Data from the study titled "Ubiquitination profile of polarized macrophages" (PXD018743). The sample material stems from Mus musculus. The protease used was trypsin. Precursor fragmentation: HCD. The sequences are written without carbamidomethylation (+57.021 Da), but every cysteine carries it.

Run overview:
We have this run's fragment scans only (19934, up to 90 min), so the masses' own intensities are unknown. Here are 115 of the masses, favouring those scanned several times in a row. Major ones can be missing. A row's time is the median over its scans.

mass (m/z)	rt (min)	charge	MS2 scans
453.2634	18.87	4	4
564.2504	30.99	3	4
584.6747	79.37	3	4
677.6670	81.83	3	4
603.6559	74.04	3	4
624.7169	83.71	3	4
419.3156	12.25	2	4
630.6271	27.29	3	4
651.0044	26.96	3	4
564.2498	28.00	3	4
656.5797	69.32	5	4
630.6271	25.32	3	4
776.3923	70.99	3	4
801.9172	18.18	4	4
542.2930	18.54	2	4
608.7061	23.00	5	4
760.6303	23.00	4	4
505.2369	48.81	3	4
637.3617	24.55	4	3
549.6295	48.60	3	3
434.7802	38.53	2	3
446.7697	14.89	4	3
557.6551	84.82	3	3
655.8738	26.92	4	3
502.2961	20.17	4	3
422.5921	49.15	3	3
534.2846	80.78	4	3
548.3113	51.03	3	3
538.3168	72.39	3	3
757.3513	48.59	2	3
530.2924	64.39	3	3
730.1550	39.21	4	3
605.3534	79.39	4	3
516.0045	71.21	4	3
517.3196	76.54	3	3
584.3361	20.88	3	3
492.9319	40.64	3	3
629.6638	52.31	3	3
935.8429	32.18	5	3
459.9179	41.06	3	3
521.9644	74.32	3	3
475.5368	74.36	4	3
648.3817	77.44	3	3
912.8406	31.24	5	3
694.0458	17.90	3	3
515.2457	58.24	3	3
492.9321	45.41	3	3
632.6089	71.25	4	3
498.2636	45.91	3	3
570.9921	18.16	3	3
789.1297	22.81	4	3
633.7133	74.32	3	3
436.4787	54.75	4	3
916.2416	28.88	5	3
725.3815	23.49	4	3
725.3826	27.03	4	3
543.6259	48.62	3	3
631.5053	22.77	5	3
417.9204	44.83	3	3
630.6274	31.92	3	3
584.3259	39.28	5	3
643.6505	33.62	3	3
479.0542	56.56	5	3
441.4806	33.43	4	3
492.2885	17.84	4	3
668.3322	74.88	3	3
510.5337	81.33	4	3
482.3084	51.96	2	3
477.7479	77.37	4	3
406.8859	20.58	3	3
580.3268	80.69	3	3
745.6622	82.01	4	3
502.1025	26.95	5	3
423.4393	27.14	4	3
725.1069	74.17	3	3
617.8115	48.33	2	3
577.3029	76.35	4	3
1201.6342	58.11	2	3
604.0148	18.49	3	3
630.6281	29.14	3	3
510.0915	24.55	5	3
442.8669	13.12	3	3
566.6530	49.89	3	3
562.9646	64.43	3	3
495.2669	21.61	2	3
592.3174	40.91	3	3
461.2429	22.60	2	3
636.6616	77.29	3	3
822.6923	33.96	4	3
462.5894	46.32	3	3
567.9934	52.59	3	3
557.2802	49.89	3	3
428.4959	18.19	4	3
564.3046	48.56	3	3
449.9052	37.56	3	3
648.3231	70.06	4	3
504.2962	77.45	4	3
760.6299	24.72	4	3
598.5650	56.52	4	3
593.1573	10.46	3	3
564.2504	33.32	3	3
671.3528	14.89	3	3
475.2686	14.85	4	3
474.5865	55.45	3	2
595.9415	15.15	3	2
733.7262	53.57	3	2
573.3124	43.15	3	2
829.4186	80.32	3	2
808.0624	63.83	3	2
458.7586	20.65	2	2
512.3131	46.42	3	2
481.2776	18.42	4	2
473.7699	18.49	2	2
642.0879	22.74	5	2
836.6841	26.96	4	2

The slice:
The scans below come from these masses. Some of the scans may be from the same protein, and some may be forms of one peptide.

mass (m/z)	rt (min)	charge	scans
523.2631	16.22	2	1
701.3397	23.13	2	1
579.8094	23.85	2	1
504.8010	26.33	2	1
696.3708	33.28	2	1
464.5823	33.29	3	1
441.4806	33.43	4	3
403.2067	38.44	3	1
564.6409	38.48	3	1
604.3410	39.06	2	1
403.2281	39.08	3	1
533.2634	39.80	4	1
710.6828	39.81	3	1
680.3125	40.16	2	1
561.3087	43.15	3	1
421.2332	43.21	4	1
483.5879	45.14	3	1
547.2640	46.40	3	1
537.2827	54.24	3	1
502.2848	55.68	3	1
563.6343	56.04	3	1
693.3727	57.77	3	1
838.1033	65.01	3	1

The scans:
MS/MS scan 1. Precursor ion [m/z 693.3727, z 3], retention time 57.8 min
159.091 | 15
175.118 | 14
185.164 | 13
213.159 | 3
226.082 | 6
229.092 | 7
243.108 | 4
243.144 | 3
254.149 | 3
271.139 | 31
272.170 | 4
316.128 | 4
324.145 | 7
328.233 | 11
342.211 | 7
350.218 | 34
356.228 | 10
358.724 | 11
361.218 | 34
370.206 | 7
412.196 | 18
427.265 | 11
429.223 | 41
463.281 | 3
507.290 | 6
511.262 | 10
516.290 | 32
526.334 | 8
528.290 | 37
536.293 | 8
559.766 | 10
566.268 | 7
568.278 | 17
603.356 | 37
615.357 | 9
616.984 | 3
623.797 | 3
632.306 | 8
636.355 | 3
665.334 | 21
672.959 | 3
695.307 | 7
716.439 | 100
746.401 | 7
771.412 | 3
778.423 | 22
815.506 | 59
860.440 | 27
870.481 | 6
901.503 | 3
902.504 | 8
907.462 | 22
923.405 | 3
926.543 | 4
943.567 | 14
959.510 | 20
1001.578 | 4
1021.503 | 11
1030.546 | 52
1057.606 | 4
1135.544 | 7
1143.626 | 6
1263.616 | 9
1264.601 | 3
Best candidate: VIHWELENNQVLK[+114.0429]SVR (very strong)
Source protein: Elongator complex protein 2 (Elp2, Q91WG4)
What each peak is: [(159.091, "Imm-W"), (175.118, "y1"), (185.164, "a2"), (213.159, "b2"), (229.092, "int(NN)"), (243.108, "int(NQ)"), (316.128, "int(WE)"), (324.145, "int(HW)"), (328.233, "int(LK[+114.0429]-CO)"), (350.218, "b3"), (356.228, "int(LK[+114.0429])"), (358.724, "y5 2+"), (361.218, "y3"), (463.281, "y7-H2O 2+"), (511.262, "b8 2+"), (536.293, "b4"), (559.766, "b9-NH3 2+"), (566.268, "int(IHWE)"), (568.278, "b9 2+"), (603.356, "y4"), (623.797, "b10-NH3 2+"), (632.306, "b10 2+"), (665.334, "b5"), (716.439, "y5"), (778.423, "b6"), (815.506, "y6"), (907.462, "b7"), (926.543, "y7-NH3"), (943.567, "y7"), (1021.503, "b8"), (1057.606, "y8"), (1135.544, "b9"), (1263.616, "b10")]

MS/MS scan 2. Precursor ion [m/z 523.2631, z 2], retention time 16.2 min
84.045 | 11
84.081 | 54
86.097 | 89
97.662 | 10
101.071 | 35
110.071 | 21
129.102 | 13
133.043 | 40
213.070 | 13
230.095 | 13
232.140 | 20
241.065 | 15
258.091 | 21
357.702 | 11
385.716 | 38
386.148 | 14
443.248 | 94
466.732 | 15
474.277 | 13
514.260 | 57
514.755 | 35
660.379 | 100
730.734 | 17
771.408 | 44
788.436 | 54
Best candidate: CPQSVK[+114.0429]GR (very strong)
Source protein: Transcriptional regulator QRICH1 (Qrich1, Q3UA37)
What each peak is: [(84.045, "Imm-Q-NH3"), (101.071, "Imm-Q"), (133.043, "a1"), (230.095, "a2"), (232.140, "y2"), (258.091, "b2"), (385.716, "y6-H2O 2+"), (386.148, "b3"), (443.248, "y7 2+"), (474.277, "y3"), (514.260, "parent-H2O 2+"), (514.755, "parent-NH3 2+"), (660.379, "y5"), (771.408, "y6-NH3"), (788.436, "y6")]

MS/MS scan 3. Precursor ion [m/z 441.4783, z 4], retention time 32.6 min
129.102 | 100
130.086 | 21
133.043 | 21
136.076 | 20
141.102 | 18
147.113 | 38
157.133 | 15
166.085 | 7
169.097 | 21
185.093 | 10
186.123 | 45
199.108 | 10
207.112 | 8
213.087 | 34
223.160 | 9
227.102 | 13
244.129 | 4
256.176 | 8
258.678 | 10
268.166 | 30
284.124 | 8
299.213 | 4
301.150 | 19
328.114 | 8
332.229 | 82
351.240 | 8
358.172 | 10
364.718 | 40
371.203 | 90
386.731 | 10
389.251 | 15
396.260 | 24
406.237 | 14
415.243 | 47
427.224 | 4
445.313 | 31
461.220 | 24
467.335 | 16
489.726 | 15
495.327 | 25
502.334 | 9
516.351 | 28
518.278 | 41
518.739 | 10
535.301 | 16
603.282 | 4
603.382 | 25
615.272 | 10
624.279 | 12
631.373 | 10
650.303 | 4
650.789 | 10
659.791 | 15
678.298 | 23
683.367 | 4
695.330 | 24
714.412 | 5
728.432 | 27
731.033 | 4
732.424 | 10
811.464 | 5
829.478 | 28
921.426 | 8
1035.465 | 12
Best candidate: RVDFCK[+114.0429]DPDAIGKK (very strong)
Source protein: Caspase-6 (Casp6, O08738)
What each peak is: [(129.102, "y1-H2O"), (130.086, "y1-NH3"), (133.043, "Imm-C(cam)"), (147.113, "y1"), (185.093, "int(DP-CO)"), (186.123, "int(GK)"), (213.087, "int(DP)"), (223.160, "y4 2+"), (256.176, "b2"), (258.678, "y5 2+"), (284.124, "int(PDA)"), (328.114, "int(DPD)"), (332.229, "y3"), (358.172, "int(K[+114.0429]D)"), (364.718, "y7 2+"), (371.203, "b3"), (445.313, "y4"), (516.351, "y5"), (615.272, "b9-H2O 2+"), (624.279, "b9 2+"), (631.373, "y6"), (650.303, "a5"), (650.789, "b10-H2O 2+"), (659.791, "b10 2+"), (678.298, "b5"), (728.432, "y7"), (1035.465, "b7")]

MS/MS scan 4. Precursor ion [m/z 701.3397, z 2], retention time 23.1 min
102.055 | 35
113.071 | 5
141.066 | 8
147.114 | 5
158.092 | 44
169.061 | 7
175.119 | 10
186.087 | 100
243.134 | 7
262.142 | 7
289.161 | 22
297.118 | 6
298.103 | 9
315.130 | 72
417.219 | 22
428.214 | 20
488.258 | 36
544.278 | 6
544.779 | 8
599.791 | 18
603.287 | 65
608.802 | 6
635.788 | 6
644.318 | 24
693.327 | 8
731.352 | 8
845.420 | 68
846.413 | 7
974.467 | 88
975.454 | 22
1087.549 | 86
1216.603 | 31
Best candidate: NAELEK[+114.0429]DAQNR (very strong)
Source protein: Transcriptional regulator QRICH1 (Qrich1, Q3UA37)
What each peak is: [(102.055, "Imm-E"), (158.092, "a2"), (169.061, "b2-NH3"), (175.119, "y1"), (186.087, "b2"), (243.134, "int(EL)"), (289.161, "y2"), (297.118, "b3-H2O"), (298.103, "b3-NH3"), (315.130, "b3"), (417.219, "y3"), (428.214, "b4"), (488.258, "y4"), (544.278, "y8 2+"), (544.779, "y8 2+ iso1"), (599.791, "y9-H2O 2+"), (603.287, "y5"), (608.802, "y9 2+"), (644.318, "y10 2+"), (845.420, "y6"), (974.467, "y7"), (1087.549, "y8"), (1216.603, "y9")]

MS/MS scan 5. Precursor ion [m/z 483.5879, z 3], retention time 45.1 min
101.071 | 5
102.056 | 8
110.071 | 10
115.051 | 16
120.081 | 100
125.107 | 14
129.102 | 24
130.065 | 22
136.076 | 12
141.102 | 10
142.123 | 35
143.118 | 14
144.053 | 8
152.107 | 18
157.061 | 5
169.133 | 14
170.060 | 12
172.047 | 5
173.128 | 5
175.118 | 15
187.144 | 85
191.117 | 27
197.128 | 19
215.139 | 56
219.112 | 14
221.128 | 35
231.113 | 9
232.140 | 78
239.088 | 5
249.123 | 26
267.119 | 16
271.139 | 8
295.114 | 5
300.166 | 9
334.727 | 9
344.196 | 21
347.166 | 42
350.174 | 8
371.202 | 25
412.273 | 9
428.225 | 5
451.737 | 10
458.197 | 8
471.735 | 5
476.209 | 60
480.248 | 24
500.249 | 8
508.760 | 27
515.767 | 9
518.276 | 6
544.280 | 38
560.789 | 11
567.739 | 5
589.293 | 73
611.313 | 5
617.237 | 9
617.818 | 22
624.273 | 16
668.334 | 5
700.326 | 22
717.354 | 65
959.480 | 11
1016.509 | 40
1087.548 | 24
Best candidate: ATVFQK[+114.0429]ATESPR (very weak)
Source protein: Mitotic interactor and substrate of PLK1 (Misp, Q9D279), if the peptide is right
What each peak is: [(101.071, "Imm-Q"), (102.056, "Imm-E"), (120.081, "Imm-F"), (175.118, "y1"), (451.737, "y7 2+"), (515.767, "y8 2+"), (589.293, "y5")]

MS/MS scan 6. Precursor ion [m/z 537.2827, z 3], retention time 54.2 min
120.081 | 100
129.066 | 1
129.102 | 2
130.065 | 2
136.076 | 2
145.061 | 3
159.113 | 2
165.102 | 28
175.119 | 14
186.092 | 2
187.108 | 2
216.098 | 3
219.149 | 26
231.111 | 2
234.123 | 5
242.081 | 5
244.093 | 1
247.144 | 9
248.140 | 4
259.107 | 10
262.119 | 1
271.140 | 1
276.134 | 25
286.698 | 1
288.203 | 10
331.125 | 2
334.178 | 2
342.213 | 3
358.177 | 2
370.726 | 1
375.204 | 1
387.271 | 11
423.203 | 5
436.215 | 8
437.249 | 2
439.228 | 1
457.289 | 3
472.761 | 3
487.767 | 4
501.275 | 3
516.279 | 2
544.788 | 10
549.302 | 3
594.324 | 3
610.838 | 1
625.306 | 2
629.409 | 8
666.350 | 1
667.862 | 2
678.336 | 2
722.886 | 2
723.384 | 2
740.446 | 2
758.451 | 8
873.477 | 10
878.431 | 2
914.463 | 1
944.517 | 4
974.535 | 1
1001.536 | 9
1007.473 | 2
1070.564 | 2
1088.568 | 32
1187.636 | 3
Best candidate: FQFVSGADEK[+114.0429]VLR (very strong)
Source protein: Elongator complex protein 2 (Elp2, Q91WG4)
What each peak is: [(120.081, "Imm-F"), (129.066, "int(GA)"), (145.061, "int(SG)"), (159.113, "int(VS-CO)"), (175.119, "y1"), (187.108, "int(VS)"), (216.098, "int(SGA)"), (219.149, "int(FV-CO)"), (244.093, "int(GAD)"), (247.144, "int(FV)"), (248.140, "a2"), (259.107, "b2-NH3"), (276.134, "b2"), (288.203, "y2"), (331.125, "int(SGAD)"), (334.178, "int(FVS)"), (342.213, "int(K[+114.0429]V)"), (370.726, "y5-H2O 2+"), (375.204, "int(QFV)"), (387.271, "y3"), (423.203, "b3"), (472.761, "y7 2+"), (501.275, "y8 2+"), (544.788, "y9 2+"), (594.324, "y10 2+"), (629.409, "y4"), (667.862, "y11 2+"), (722.886, "y12-H2O 2+"), (723.384, "y12-H2O 2+ iso1"), (740.446, "y5-H2O"), (758.451, "y5"), (873.477, "y6"), (944.517, "y7"), (1001.536, "y8"), (1070.564, "y9-H2O"), (1088.568, "y9"), (1187.636, "y10")]

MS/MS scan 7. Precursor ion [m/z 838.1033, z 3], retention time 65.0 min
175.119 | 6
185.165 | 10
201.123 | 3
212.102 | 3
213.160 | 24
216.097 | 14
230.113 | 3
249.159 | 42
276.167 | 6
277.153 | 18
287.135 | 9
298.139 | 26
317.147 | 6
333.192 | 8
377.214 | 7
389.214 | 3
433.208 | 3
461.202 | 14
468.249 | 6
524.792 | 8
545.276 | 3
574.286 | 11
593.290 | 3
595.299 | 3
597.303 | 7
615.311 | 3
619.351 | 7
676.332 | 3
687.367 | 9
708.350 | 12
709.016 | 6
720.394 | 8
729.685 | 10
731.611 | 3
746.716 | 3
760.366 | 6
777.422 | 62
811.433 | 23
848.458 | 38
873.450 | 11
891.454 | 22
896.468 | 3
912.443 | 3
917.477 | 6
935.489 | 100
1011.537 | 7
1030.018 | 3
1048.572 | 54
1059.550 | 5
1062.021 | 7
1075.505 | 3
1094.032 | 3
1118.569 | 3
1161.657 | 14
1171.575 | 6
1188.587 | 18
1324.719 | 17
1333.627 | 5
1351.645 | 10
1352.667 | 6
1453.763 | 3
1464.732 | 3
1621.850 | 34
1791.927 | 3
Best candidate: YISQTQGLPAEYLLSAGTK[+114.0429]TTR (very strong)
Source protein: Homeodomain-interacting protein kinase 1 (Hipk1, O88904) (or a close relative)
What each peak is: [(175.119, "y1"), (201.123, "int(IS)"), (212.102, "int(QT-H2O)"), (216.097, "int(SQ)"), (230.113, "int(QT)"), (249.159, "a2"), (276.167, "y2"), (277.153, "b2"), (287.135, "int(TQG)"), (298.139, "int(PAE)"), (317.147, "int(SQT)"), (377.214, "y3"), (389.214, "y6 2+"), (461.202, "int(PAEY)"), (468.249, "y8 2+"), (524.792, "y9 2+"), (574.286, "int(PAEYL)"), (593.290, "b5"), (619.351, "y4"), (687.367, "int(PAEYLL)"), (720.394, "y5"), (760.366, "b7-H2O"), (777.422, "y6"), (811.433, "y14 2+"), (848.458, "y7"), (873.450, "b8-H2O"), (891.454, "b8"), (917.477, "y8-H2O"), (935.489, "y8"), (1048.572, "y9"), (1059.550, "b10"), (1118.569, "y20 2+"), (1161.657, "y10"), (1171.575, "b11-NH3"), (1188.587, "b11"), (1324.719, "y11"), (1333.627, "b12-H2O"), (1351.645, "b12"), (1453.763, "y12"), (1464.732, "b13"), (1621.850, "y14")]

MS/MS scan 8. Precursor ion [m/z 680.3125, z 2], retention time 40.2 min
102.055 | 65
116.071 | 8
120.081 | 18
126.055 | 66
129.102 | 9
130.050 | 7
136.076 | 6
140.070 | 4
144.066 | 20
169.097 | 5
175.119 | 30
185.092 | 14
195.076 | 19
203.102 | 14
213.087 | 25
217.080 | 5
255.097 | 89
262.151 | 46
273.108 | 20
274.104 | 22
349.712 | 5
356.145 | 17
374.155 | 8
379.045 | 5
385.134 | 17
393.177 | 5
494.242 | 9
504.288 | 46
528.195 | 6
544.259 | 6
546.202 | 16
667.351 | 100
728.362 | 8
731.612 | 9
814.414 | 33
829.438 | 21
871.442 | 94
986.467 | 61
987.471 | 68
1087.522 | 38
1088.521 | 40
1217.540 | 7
Best candidate: [+42.0106]-TETDGFYK[+114.0429]SR (very strong)
Source protein: Caspase-6 (Casp6, O08738)
What each peak is: [(102.055, "Imm-E"), (116.071, "a1"), (120.081, "Imm-F"), (136.076, "Imm-Y"), (144.066, "b1"), (175.119, "y1"), (217.080, "int(TD)"), (255.097, "b2-H2O"), (262.151, "y2"), (273.108, "b2"), (274.104, "int(TDG)"), (356.145, "b3-H2O"), (374.155, "b3"), (504.288, "y3"), (528.195, "b5-H2O"), (544.259, "y8 2+"), (546.202, "b5"), (667.351, "y4"), (814.414, "y5"), (871.442, "y6"), (986.467, "y7"), (987.471, "y7 iso1"), (1087.522, "y8"), (1088.521, "y8 iso1")]

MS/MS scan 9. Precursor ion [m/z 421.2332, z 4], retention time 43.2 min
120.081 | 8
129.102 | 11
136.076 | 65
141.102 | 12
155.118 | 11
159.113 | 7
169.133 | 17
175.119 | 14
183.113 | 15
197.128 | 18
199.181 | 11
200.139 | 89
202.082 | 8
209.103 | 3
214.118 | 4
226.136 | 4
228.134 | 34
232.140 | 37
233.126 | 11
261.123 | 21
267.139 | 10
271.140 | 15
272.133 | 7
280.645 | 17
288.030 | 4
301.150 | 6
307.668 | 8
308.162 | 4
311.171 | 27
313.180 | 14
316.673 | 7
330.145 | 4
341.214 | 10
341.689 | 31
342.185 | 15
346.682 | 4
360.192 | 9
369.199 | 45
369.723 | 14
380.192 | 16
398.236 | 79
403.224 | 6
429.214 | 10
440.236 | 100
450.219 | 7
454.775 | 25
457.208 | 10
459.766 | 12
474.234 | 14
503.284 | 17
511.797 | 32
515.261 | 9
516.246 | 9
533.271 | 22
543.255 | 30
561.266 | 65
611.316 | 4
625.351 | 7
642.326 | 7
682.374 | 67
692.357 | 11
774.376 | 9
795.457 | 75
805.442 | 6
Best candidate: YPVNSVNILK[+114.0429]AHGR (very strong)
Source protein: T-complex protein 1 subunit alpha (Tcp1, P11983)
What each peak is: [(136.076, "Imm-Y"), (169.133, "int(PV-CO)"), (175.119, "y1"), (197.128, "int(PV)"), (200.139, "int(NI-CO)"), (202.082, "int(NS)"), (209.103, "int(AH)"), (214.118, "int(VN)"), (228.134, "int(NI)"), (232.140, "y2"), (233.126, "a2"), (261.123, "b2"), (301.150, "int(VNS)"), (311.171, "int(PVN)"), (341.689, "y5 2+"), (342.185, "b3-H2O"), (360.192, "b3"), (369.199, "y3"), (398.236, "y6 2+"), (440.236, "y4"), (454.775, "y7 2+"), (457.208, "b4-NH3"), (474.234, "b4"), (503.284, "y8-NH3 2+"), (511.797, "y8 2+"), (533.271, "a5"), (543.255, "b5-H2O"), (561.266, "b5"), (611.316, "int(PVNSVN)"), (642.326, "b6-H2O"), (682.374, "y5"), (774.376, "b7"), (795.457, "y6")]

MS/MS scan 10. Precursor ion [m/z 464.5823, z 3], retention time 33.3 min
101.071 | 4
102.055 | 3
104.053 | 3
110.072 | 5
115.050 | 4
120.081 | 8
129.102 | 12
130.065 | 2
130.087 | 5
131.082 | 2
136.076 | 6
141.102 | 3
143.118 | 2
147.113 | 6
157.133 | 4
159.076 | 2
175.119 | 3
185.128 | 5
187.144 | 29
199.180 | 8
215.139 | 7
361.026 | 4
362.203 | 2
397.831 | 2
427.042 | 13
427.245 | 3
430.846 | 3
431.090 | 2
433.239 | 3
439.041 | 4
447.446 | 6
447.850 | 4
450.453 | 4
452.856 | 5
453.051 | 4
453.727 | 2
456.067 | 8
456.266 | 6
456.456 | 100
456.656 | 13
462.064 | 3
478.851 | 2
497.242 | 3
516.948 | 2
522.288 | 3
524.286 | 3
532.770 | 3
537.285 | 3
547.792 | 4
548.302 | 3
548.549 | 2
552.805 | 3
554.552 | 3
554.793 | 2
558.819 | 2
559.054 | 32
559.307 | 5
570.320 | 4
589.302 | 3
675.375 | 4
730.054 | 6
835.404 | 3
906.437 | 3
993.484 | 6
Best candidate: TLLASACK[+114.0429]ASQK (very strong)
Source protein: Elongator complex protein 2 (Elp2, Q91WG4)
What each peak is: [(101.071, "Imm-Q"), (129.102, "y1-H2O"), (130.087, "y1-NH3"), (147.113, "y1"), (187.144, "a2"), (215.139, "b2"), (362.203, "y3"), (433.239, "y4"), (453.727, "y7 2+"), (497.242, "y8 2+"), (589.302, "y10 2+"), (675.375, "y5"), (835.404, "y6"), (906.437, "y7"), (993.484, "y8")]

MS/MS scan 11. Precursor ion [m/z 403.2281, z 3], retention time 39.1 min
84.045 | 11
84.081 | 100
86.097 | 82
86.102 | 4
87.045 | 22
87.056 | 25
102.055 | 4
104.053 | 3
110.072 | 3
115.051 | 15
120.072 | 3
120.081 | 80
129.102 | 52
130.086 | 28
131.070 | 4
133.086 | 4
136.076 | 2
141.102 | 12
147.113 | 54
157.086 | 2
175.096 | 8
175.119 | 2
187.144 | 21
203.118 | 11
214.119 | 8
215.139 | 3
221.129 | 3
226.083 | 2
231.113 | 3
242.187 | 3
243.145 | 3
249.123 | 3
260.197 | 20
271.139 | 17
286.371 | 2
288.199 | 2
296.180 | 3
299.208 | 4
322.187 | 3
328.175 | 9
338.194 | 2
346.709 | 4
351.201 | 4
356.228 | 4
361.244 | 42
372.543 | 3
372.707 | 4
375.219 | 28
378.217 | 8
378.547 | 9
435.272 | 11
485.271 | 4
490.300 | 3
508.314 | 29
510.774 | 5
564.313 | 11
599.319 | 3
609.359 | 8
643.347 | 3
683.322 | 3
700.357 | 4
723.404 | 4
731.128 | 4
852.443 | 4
Best candidate: LK[+114.0429]ENTFTIK (very strong)
Source protein: Elongator complex protein 2 (Elp2, Q91WG4)
What each peak is: [(84.045, "Imm-E-H2O"), (84.081, "Imm-K-NH3"), (86.097, "Imm-L/I"), (87.056, "Imm-N"), (102.055, "Imm-E"), (120.081, "Imm-F"), (129.102, "y1-H2O"), (130.086, "y1-NH3"), (147.113, "y1"), (187.144, "int(TI-CO)"), (215.139, "int(TI)"), (221.129, "int(TF-CO)"), (231.113, "int(TF-H2O)"), (242.187, "y2-H2O"), (249.123, "int(TF)"), (260.197, "y2"), (296.180, "y5-H2O 2+"), (356.228, "b2"), (361.244, "y3"), (485.271, "b3"), (490.300, "y4-H2O"), (508.314, "y4"), (599.319, "b4"), (609.359, "y5"), (700.357, "b5"), (723.404, "y6"), (852.443, "y7")]

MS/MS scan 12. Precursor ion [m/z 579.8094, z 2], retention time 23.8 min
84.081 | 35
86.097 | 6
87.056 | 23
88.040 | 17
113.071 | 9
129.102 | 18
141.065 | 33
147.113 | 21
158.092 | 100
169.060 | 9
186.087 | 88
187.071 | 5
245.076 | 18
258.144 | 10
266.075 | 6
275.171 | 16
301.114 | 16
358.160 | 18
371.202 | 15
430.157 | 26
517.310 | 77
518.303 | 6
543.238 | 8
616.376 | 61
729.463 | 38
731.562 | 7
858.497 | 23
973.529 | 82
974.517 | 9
Best candidate: NADELVK[+114.0429]QK (very strong)
Source protein: T-complex protein 1 subunit alpha (Tcp1, P11983)
What each peak is: [(84.081, "Imm-K-NH3"), (86.097, "Imm-L/I"), (87.056, "a1"), (88.040, "Imm-D"), (129.102, "y1-H2O"), (147.113, "y1"), (158.092, "a2"), (169.060, "b2-NH3"), (186.087, "b2"), (187.071, "int(AD)"), (245.076, "int(DE)"), (258.144, "y2-NH3"), (275.171, "y2"), (301.114, "b3"), (358.160, "int(DEL)"), (371.202, "int(K[+114.0429]Q)"), (430.157, "b4"), (517.310, "y3"), (543.238, "b5"), (616.376, "y4"), (729.463, "y5"), (858.497, "y6"), (973.529, "y7")]

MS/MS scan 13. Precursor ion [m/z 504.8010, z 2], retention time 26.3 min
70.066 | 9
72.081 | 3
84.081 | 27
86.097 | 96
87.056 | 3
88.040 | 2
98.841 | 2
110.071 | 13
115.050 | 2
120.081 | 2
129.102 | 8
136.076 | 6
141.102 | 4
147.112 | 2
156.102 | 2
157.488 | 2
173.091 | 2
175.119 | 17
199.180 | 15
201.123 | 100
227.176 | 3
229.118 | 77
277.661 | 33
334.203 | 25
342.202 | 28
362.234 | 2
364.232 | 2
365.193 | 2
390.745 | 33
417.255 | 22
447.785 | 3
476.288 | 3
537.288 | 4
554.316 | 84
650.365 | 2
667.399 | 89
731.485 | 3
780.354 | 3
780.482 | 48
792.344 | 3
Best candidate: DIIIHK[+114.0429]R (very strong)
Source protein: Membrane-spanning 4-domains, subfamily A, member 7 (Ms4a7, E9Q9V5)
What each peak is: [(86.097, "Imm-L/I"), (88.040, "a1"), (110.071, "Imm-H"), (175.119, "y1"), (199.180, "int(II-CO)"), (201.123, "a2"), (227.176, "int(II)"), (229.118, "b2"), (334.203, "y4 2+"), (342.202, "b3"), (364.232, "int(IIH)"), (390.745, "y5 2+"), (417.255, "y2"), (537.288, "y3-NH3"), (554.316, "y3"), (667.399, "y4"), (780.482, "y5")]

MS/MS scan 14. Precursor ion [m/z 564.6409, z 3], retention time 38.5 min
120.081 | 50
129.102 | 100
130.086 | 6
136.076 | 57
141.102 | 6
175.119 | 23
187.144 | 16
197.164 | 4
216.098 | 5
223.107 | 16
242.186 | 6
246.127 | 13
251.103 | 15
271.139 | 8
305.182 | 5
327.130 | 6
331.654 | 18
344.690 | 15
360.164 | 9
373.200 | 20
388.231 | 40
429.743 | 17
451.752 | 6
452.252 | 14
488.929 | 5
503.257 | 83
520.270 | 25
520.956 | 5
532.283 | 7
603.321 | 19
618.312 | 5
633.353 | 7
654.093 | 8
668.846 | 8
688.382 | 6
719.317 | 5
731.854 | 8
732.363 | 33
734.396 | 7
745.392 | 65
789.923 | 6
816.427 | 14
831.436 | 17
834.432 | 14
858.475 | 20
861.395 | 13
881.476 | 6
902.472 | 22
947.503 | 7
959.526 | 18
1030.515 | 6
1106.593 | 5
Best candidate: LKENTFTIK[+114.0429]DGGVR (very strong)
Source protein: Elongator complex protein 2 (Elp2, Q91WG4)
What each peak is: [(120.081, "Imm-F"), (175.119, "y1"), (216.098, "int(NT)"), (242.186, "b2"), (373.200, "y6 2+"), (388.231, "y4"), (429.743, "y7 2+"), (503.257, "y5"), (745.392, "y6"), (789.923, "y13 2+"), (816.427, "b7-H2O"), (834.432, "b7"), (858.475, "y7"), (959.526, "y8"), (1106.593, "y9")]

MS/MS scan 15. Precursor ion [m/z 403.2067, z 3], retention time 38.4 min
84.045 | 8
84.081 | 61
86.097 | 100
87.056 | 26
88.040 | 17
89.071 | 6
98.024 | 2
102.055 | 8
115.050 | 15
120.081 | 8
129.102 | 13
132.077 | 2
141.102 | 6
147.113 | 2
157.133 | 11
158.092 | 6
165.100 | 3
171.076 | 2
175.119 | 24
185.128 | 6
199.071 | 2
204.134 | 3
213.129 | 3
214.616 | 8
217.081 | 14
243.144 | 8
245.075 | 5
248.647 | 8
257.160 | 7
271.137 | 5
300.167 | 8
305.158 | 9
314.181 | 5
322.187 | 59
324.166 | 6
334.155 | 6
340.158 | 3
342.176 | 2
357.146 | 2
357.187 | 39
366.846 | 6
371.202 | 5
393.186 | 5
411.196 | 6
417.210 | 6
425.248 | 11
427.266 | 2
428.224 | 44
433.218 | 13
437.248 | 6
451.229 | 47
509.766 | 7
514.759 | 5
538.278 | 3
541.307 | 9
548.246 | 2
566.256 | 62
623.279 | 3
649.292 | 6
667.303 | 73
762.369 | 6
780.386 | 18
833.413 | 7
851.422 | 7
Best candidate: NK[+114.0429]ALTDEFR (very strong)
Source protein: Acyl-CoA (8-3)-desaturase (Fads1, Q920L1)
What each peak is: [(84.045, "Imm-E-H2O"), (86.097, "Imm-L/I"), (87.056, "a1"), (88.040, "Imm-D"), (102.055, "Imm-E"), (120.081, "Imm-F"), (157.133, "int(AL-CO)"), (158.092, "y1-NH3"), (175.119, "y1"), (185.128, "int(AL)"), (199.071, "int(TD-H2O)"), (214.616, "b3 2+"), (217.081, "int(TD)"), (245.075, "int(DE)"), (305.158, "y2-NH3"), (314.181, "int(K[+114.0429]A)"), (322.187, "y2"), (334.155, "y5 2+"), (340.158, "b2-NH3"), (357.187, "b2"), (411.196, "b3-NH3"), (417.210, "y7-H2O 2+"), (427.266, "int(K[+114.0429]AL)"), (428.224, "b3"), (433.218, "y3-H2O"), (451.229, "y3"), (538.278, "y8-H2O 2+"), (541.307, "b4"), (548.246, "y4-H2O"), (566.256, "y4"), (649.292, "y5-H2O"), (667.303, "y5"), (762.369, "y6-H2O"), (780.386, "y6"), (833.413, "y7-H2O"), (851.422, "y7")]

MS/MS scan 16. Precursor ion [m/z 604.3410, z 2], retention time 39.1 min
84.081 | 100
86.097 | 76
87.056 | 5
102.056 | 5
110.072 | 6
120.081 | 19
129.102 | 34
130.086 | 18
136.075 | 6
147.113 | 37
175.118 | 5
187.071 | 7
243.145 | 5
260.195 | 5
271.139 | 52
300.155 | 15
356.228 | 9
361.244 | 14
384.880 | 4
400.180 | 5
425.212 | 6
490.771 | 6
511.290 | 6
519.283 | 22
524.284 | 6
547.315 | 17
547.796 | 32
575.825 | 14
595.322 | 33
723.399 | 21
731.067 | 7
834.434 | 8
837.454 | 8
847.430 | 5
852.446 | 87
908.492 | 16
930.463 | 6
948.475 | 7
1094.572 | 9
The same neutral mass as scan 11, at another charge and at about the same time. Recurring here: that scan's b2, y1, y2, y3, y6 and y7.
Best candidate: LK[+114.0429]ENTFTIK (strong)
Source protein: Elongator complex protein 2 (Elp2, Q91WG4)
What each peak is: [(84.081, "Imm-K-NH3"), (86.097, "Imm-L/I"), (87.056, "Imm-N"), (102.056, "Imm-E"), (120.081, "Imm-F"), (129.102, "y1-H2O"), (130.086, "y1-NH3"), (147.113, "y1"), (260.195, "y2"), (300.155, "b4 2+"), (356.228, "b2"), (361.244, "y3"), (547.796, "y8 2+"), (595.322, "parent-H2O 2+"), (723.399, "y6"), (834.434, "y7-H2O"), (847.430, "b6"), (852.446, "y7"), (930.463, "b7-H2O"), (948.475, "b7"), (1094.572, "y8")]

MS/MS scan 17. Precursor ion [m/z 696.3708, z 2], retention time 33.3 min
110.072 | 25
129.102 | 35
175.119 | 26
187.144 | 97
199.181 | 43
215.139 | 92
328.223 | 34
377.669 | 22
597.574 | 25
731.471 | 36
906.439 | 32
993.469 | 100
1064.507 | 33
The same neutral mass as scan 10, at another charge and at about the same time. Shared peaks include scan 10's b2, y7 and y8.
Best candidate: TLLASACK[+114.0429]ASQK (strong)
Source protein: Elongator complex protein 2 (Elp2, Q91WG4)
What each peak is: [(129.102, "y1-H2O"), (187.144, "a2"), (215.139, "b2"), (328.223, "b3"), (906.439, "y7"), (993.469, "y8"), (1064.507, "y9")]

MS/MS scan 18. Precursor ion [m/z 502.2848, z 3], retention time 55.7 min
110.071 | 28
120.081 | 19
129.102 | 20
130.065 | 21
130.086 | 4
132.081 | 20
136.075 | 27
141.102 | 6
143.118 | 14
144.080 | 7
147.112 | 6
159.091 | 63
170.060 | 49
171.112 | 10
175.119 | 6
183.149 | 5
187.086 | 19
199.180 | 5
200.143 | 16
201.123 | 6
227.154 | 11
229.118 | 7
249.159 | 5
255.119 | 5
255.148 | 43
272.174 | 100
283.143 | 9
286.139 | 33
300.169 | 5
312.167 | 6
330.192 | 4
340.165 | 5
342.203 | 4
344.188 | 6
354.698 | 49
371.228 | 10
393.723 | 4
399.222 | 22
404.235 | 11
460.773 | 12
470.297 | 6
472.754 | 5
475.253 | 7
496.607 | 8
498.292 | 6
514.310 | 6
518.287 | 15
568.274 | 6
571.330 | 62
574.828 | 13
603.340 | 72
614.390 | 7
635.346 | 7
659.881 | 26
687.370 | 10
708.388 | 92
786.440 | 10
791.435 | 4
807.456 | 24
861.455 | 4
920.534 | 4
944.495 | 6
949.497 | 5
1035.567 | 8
Best candidate: WIGLDLVHGK[+114.0429]PR (very strong)
Source protein: T-complex protein 1 subunit alpha (Tcp1, P11983)
What each peak is: [(110.071, "Imm-H"), (143.118, "int(IG-CO)"), (159.091, "Imm-W"), (171.112, "int(IG)"), (175.119, "y1"), (201.123, "int(LD-CO)"), (229.118, "int(LD)"), (255.148, "y2-NH3"), (272.174, "y2"), (286.139, "int(GLD)"), (300.169, "b2"), (342.203, "int(LDL)"), (354.698, "y5 2+"), (399.222, "int(IGLD)"), (404.235, "y6 2+"), (460.773, "y7 2+"), (496.607, "parent-NH3 3+"), (514.310, "y3"), (518.287, "y8 2+"), (571.330, "y4"), (574.828, "y9 2+"), (603.340, "y10 2+"), (659.881, "y11 2+"), (708.388, "y5"), (807.456, "y6"), (920.534, "y7"), (1035.567, "y8")]
Likely interfering peptide: HRVFFVYIGGESPLKEK/4 at m/z 502.28, with y1 147.112, y5 614.390, b5 687.370, b6 786.440, b7 949.497

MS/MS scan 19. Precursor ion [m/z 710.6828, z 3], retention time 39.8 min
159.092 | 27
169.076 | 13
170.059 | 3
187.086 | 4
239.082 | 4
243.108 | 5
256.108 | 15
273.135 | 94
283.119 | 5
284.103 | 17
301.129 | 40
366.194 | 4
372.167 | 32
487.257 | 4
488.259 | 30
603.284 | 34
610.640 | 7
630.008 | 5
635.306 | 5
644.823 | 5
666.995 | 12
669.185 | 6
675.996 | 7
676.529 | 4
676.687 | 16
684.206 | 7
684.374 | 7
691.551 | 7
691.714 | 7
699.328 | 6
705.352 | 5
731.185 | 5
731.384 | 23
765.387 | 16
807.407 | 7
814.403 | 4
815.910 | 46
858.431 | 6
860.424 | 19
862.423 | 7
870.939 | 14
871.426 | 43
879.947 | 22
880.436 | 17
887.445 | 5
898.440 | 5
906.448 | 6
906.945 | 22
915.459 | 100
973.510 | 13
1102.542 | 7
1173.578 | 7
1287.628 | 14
Best candidate: NWAQTK[+114.0429]NAELEKDAQNR (very strong)
Source protein: Transcriptional regulator QRICH1 (Qrich1, Q3UA37)
What each peak is: [(159.092, "Imm-W"), (243.108, "int(QN)"), (273.135, "a2"), (283.119, "b2-H2O"), (284.103, "b2-NH3"), (301.129, "b2"), (366.194, "y6 2+"), (372.167, "b3"), (487.257, "y8 2+"), (488.259, "y4"), (603.284, "y5"), (610.640, "y15 3+"), (635.306, "y11-H2O 2+"), (731.384, "y6"), (765.387, "y12 2+"), (807.407, "y13-NH3 2+"), (815.910, "y13 2+"), (860.424, "y7"), (870.939, "y14-H2O 2+"), (871.426, "y14-NH3 2+"), (879.947, "y14 2+"), (906.448, "y15-H2O 2+"), (906.945, "y15-NH3 2+"), (915.459, "y15 2+"), (973.510, "y8"), (1102.542, "y9"), (1173.578, "y10"), (1287.628, "y11")]

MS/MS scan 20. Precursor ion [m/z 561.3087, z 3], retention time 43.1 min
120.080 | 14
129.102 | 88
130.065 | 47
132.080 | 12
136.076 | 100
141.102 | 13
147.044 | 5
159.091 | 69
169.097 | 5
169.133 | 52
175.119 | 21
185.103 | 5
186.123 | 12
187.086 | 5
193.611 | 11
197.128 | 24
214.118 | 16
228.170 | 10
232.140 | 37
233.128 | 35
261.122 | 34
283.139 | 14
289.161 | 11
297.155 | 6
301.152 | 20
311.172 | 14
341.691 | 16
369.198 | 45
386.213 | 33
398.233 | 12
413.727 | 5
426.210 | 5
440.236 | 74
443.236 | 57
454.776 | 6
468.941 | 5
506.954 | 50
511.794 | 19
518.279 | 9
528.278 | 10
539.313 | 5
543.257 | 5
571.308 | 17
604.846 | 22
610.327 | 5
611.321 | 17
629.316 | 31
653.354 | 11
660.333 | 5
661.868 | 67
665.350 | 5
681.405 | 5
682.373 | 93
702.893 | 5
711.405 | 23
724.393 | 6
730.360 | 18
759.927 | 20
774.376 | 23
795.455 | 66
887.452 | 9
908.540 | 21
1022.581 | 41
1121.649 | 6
The same neutral mass as scan 9, at another charge and at about the same time. Shared peaks include scan 9's y3, y4, y5, y5 2+, y6, y6 2+, y7 2+ and y8 2+.
Best candidate: YPVNSVNILK[+114.0429]AHGR (very strong)
Source protein: T-complex protein 1 subunit alpha (Tcp1, P11983)
What each peak is: [(136.076, "Imm-Y"), (169.133, "int(PV-CO)"), (175.119, "y1"), (185.103, "y3 2+"), (186.123, "int(VN-CO)"), (197.128, "int(PV)"), (214.118, "int(VN)"), (232.140, "y2"), (233.128, "a2"), (261.122, "b2"), (283.139, "int(VNS-H2O)"), (301.152, "int(VNS)"), (311.172, "int(PVN)"), (341.691, "y5 2+"), (369.198, "y3"), (398.233, "y6 2+"), (440.236, "y4"), (454.776, "y7 2+"), (506.954, "y13 3+"), (511.794, "y8 2+"), (543.257, "b5-H2O"), (604.846, "y10 2+"), (653.354, "y11-NH3 2+"), (660.333, "b6"), (661.868, "y11 2+"), (665.350, "y5-NH3"), (682.373, "y5"), (702.893, "y12-NH3 2+"), (711.405, "y12 2+"), (759.927, "y13 2+"), (774.376, "b7"), (795.455, "y6"), (887.452, "b8"), (908.540, "y7"), (1022.581, "y8"), (1121.649, "y9")]

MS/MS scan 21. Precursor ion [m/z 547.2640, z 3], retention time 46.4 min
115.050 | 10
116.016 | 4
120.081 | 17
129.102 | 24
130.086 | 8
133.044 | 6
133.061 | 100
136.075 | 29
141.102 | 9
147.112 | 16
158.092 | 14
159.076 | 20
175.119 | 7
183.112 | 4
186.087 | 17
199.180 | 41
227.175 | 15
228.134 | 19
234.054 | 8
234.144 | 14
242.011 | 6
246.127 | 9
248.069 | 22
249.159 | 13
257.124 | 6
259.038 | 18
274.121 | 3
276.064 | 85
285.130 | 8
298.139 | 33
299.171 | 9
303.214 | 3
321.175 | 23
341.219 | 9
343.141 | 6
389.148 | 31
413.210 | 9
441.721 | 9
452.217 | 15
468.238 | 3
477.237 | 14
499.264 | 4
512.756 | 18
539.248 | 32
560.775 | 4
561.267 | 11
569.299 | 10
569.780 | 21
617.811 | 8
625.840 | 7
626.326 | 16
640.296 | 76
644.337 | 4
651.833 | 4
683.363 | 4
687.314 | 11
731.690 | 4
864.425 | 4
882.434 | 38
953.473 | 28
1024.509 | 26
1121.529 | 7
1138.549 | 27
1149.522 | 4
Best candidate: DCLINAAK[+114.0429]TSMSSK (very strong)
Source protein: T-complex protein 1 subunit alpha (Tcp1, P11983)
What each peak is: [(129.102, "y1-H2O"), (130.086, "y1-NH3"), (133.044, "Imm-C(cam)"), (147.112, "y1"), (158.092, "int(NA-CO)"), (186.087, "int(NA)"), (199.180, "int(LI-CO)"), (227.175, "int(LI)"), (228.134, "int(IN)"), (234.144, "y2"), (246.127, "int(CL-CO)"), (248.069, "a2"), (257.124, "int(NAA)"), (274.121, "int(CL)"), (276.064, "b2"), (299.171, "int(INA)"), (321.175, "y3"), (341.219, "int(LIN)"), (389.148, "b3"), (441.721, "y7 2+"), (452.217, "y4"), (468.238, "y8-H2O 2+"), (477.237, "y8 2+"), (499.264, "int(NAAK[+114.0429])"), (512.756, "y9 2+"), (539.248, "y5"), (560.775, "y10-H2O 2+"), (561.267, "y10-NH3 2+"), (569.780, "y10 2+"), (617.811, "y11-NH3 2+"), (626.326, "y11 2+"), (640.296, "y6"), (687.314, "b6"), (864.425, "y7-H2O"), (882.434, "y7"), (953.473, "y8"), (1024.509, "y9"), (1121.529, "y10-NH3"), (1138.549, "y10")]

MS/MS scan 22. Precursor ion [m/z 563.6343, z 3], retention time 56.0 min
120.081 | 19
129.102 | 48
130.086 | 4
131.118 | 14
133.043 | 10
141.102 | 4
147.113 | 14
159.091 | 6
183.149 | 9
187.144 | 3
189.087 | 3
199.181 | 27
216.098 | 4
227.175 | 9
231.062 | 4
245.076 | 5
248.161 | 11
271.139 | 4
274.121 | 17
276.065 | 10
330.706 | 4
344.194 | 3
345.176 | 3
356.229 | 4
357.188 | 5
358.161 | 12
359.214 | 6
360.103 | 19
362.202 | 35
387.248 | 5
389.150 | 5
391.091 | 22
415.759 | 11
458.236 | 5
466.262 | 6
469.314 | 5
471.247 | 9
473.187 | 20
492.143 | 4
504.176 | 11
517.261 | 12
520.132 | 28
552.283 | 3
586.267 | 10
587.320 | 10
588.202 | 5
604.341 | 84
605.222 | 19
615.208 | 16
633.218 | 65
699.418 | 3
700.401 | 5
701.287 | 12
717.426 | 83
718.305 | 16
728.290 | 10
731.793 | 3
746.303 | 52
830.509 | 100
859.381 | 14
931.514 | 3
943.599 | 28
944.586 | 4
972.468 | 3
Best candidate: ICDDELILIK[+114.0429]NTK (very strong)
Source protein: T-complex protein 1 subunit alpha (Tcp1, P11983)
What each peak is: [(129.102, "y1-H2O"), (130.086, "y1-NH3"), (133.043, "Imm-C(cam)"), (147.113, "y1"), (199.181, "int(LI-CO)"), (216.098, "int(NT)"), (227.175, "int(LI)"), (231.062, "int(DD)"), (245.076, "int(DE)"), (248.161, "y2"), (274.121, "b2"), (276.065, "int(CD)"), (344.194, "y3-H2O"), (345.176, "y3-NH3"), (356.229, "int(IK[+114.0429])"), (357.188, "int(K[+114.0429]N)"), (358.161, "int(DEL)"), (359.214, "y5 2+"), (360.103, "int(DDE)"), (362.202, "y3"), (389.150, "b3"), (391.091, "int(CDD)"), (415.759, "y6 2+"), (458.236, "int(K[+114.0429]NT)"), (469.314, "int(LIK[+114.0429])"), (471.247, "int(DELI)"), (473.187, "int(DDEL)"), (504.176, "b4"), (520.132, "int(CDDE)"), (587.320, "y4-NH3"), (604.341, "y4"), (605.222, "a5"), (615.208, "b5-H2O"), (633.218, "b5"), (699.418, "y5-H2O"), (700.401, "y5-NH3"), (717.426, "y5"), (718.305, "a6"), (728.290, "b6-H2O"), (746.303, "b6"), (830.509, "y6"), (859.381, "b7"), (943.599, "y7"), (972.468, "b8")]

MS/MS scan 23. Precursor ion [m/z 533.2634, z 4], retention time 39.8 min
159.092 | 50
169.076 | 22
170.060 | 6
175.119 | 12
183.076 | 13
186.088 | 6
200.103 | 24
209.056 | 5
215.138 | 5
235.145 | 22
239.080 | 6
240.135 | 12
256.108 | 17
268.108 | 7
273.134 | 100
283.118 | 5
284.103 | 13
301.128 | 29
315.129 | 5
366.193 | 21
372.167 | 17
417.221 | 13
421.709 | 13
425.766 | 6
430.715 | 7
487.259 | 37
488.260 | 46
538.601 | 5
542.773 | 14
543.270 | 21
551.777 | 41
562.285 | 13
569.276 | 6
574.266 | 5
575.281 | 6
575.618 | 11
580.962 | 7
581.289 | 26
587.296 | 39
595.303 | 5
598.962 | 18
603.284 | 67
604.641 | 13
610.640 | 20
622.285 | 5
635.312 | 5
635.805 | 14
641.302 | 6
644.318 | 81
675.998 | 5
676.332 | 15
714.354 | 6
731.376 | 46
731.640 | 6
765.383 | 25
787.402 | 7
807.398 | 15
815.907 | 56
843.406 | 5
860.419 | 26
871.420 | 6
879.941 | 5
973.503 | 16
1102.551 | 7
Same neutral mass as scan 19, at another charge and at about the same time. The peaks in common include scan 19's y7, y8, y8 2+, y9, y12 2+, y13 2+, y14 2+ and y15 3+.
Best candidate: NWAQTK[+114.0429]NAELEKDAQNR (very strong)
Source protein: Transcriptional regulator QRICH1 (Qrich1, Q3UA37)
What each peak is: [(159.092, "Imm-W"), (175.119, "y1"), (186.088, "int(NA)"), (200.103, "int(AQ)"), (273.134, "a2"), (283.118, "b2-H2O"), (284.103, "b2-NH3"), (301.128, "b2"), (315.129, "int(NAE)"), (366.193, "y6 2+"), (372.167, "b3"), (417.221, "y3"), (421.709, "y7-H2O 2+"), (430.715, "y7 2+"), (487.259, "y8 2+"), (488.260, "y4"), (542.773, "y9-H2O 2+"), (543.270, "y9-NH3 2+"), (551.777, "y9 2+"), (587.296, "y10 2+"), (603.284, "y5"), (610.640, "y15 3+"), (635.312, "y11-H2O 2+"), (635.805, "b10 2+"), (644.318, "y11 2+"), (714.354, "y6-NH3"), (731.376, "y6"), (765.383, "y12 2+"), (807.398, "y13-NH3 2+"), (815.907, "y13 2+"), (843.406, "b6"), (860.419, "y7"), (871.420, "y14-NH3 2+"), (879.941, "y14 2+"), (973.503, "y8"), (1102.551, "y9")]

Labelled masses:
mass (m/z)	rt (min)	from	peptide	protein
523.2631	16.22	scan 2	CPQSVK[+114.0429]GR	Qrich1
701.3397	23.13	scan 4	NAELEK[+114.0429]DAQNR	Qrich1
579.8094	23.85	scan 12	NADELVK[+114.0429]QK	Tcp1
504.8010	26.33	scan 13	DIIIHK[+114.0429]R	Ms4a7
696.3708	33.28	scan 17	TLLASACK[+114.0429]ASQK	Elp2
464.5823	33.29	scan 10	TLLASACK[+114.0429]ASQK	Elp2
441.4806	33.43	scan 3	RVDFCK[+114.0429]DPDAIGKK	Casp6
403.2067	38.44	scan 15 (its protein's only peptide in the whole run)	NK[+114.0429]ALTDEFR	Fads1 (rests on one peptide)
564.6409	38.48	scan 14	LKENTFTIK[+114.0429]DGGVR	Elp2
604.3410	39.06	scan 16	LK[+114.0429]ENTFTIK	Elp2
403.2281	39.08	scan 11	LK[+114.0429]ENTFTIK	Elp2
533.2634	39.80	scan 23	NWAQTK[+114.0429]NAELEKDAQNR	Qrich1
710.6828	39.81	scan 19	NWAQTK[+114.0429]NAELEKDAQNR	Qrich1
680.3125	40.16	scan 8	[+42.0106]-TETDGFYK[+114.0429]SR	Casp6
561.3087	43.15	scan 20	YPVNSVNILK[+114.0429]AHGR	Tcp1
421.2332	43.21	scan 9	YPVNSVNILK[+114.0429]AHGR	Tcp1
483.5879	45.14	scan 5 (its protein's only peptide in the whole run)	ATVFQK[+114.0429]ATESPR (only a guess)	Misp, if the peptide is right (rests on one peptide)
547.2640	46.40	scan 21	DCLINAAK[+114.0429]TSMSSK	Tcp1
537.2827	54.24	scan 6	FQFVSGADEK[+114.0429]VLR	Elp2
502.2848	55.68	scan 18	WIGLDLVHGK[+114.0429]PR	Tcp1
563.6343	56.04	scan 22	ICDDELILIK[+114.0429]NTK	Tcp1
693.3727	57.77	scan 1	VIHWELENNQVLK[+114.0429]SVR	Elp2
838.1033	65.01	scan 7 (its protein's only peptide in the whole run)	YISQTQGLPAEYLLSAGTK[+114.0429]TTR	Hipk1 (or a close relative) (rests on one peptide)

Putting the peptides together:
- Scans 1, 6, 10, 11, 14, 16 and 17: 5 peptides of Elongator complex protein 2 (Elp2, Q91WG4). These scans cover residues 87-102, 254-267, 452-464 and 580-591 of its 831 residues.
- Scans 2, 4, 19 and 23: 3 peptides of Transcriptional regulator QRICH1 (Qrich1, Q3UA37). These scans cover residues 485-501 and 714-721 of its 777 residues.
- Scans 3 and 8: 2 peptides of Caspase-6 (Casp6, O08738). These scans cover residues 2-11 and 242-255 of its 276 residues.
- Scans 9, 12, 18, 20, 21 and 22: 5 peptides of T-complex protein 1 subunit alpha (Tcp1, P11983). These scans cover residues 103-111, 146-159, 190-203, 356-368 and 485-496 of its 556 residues.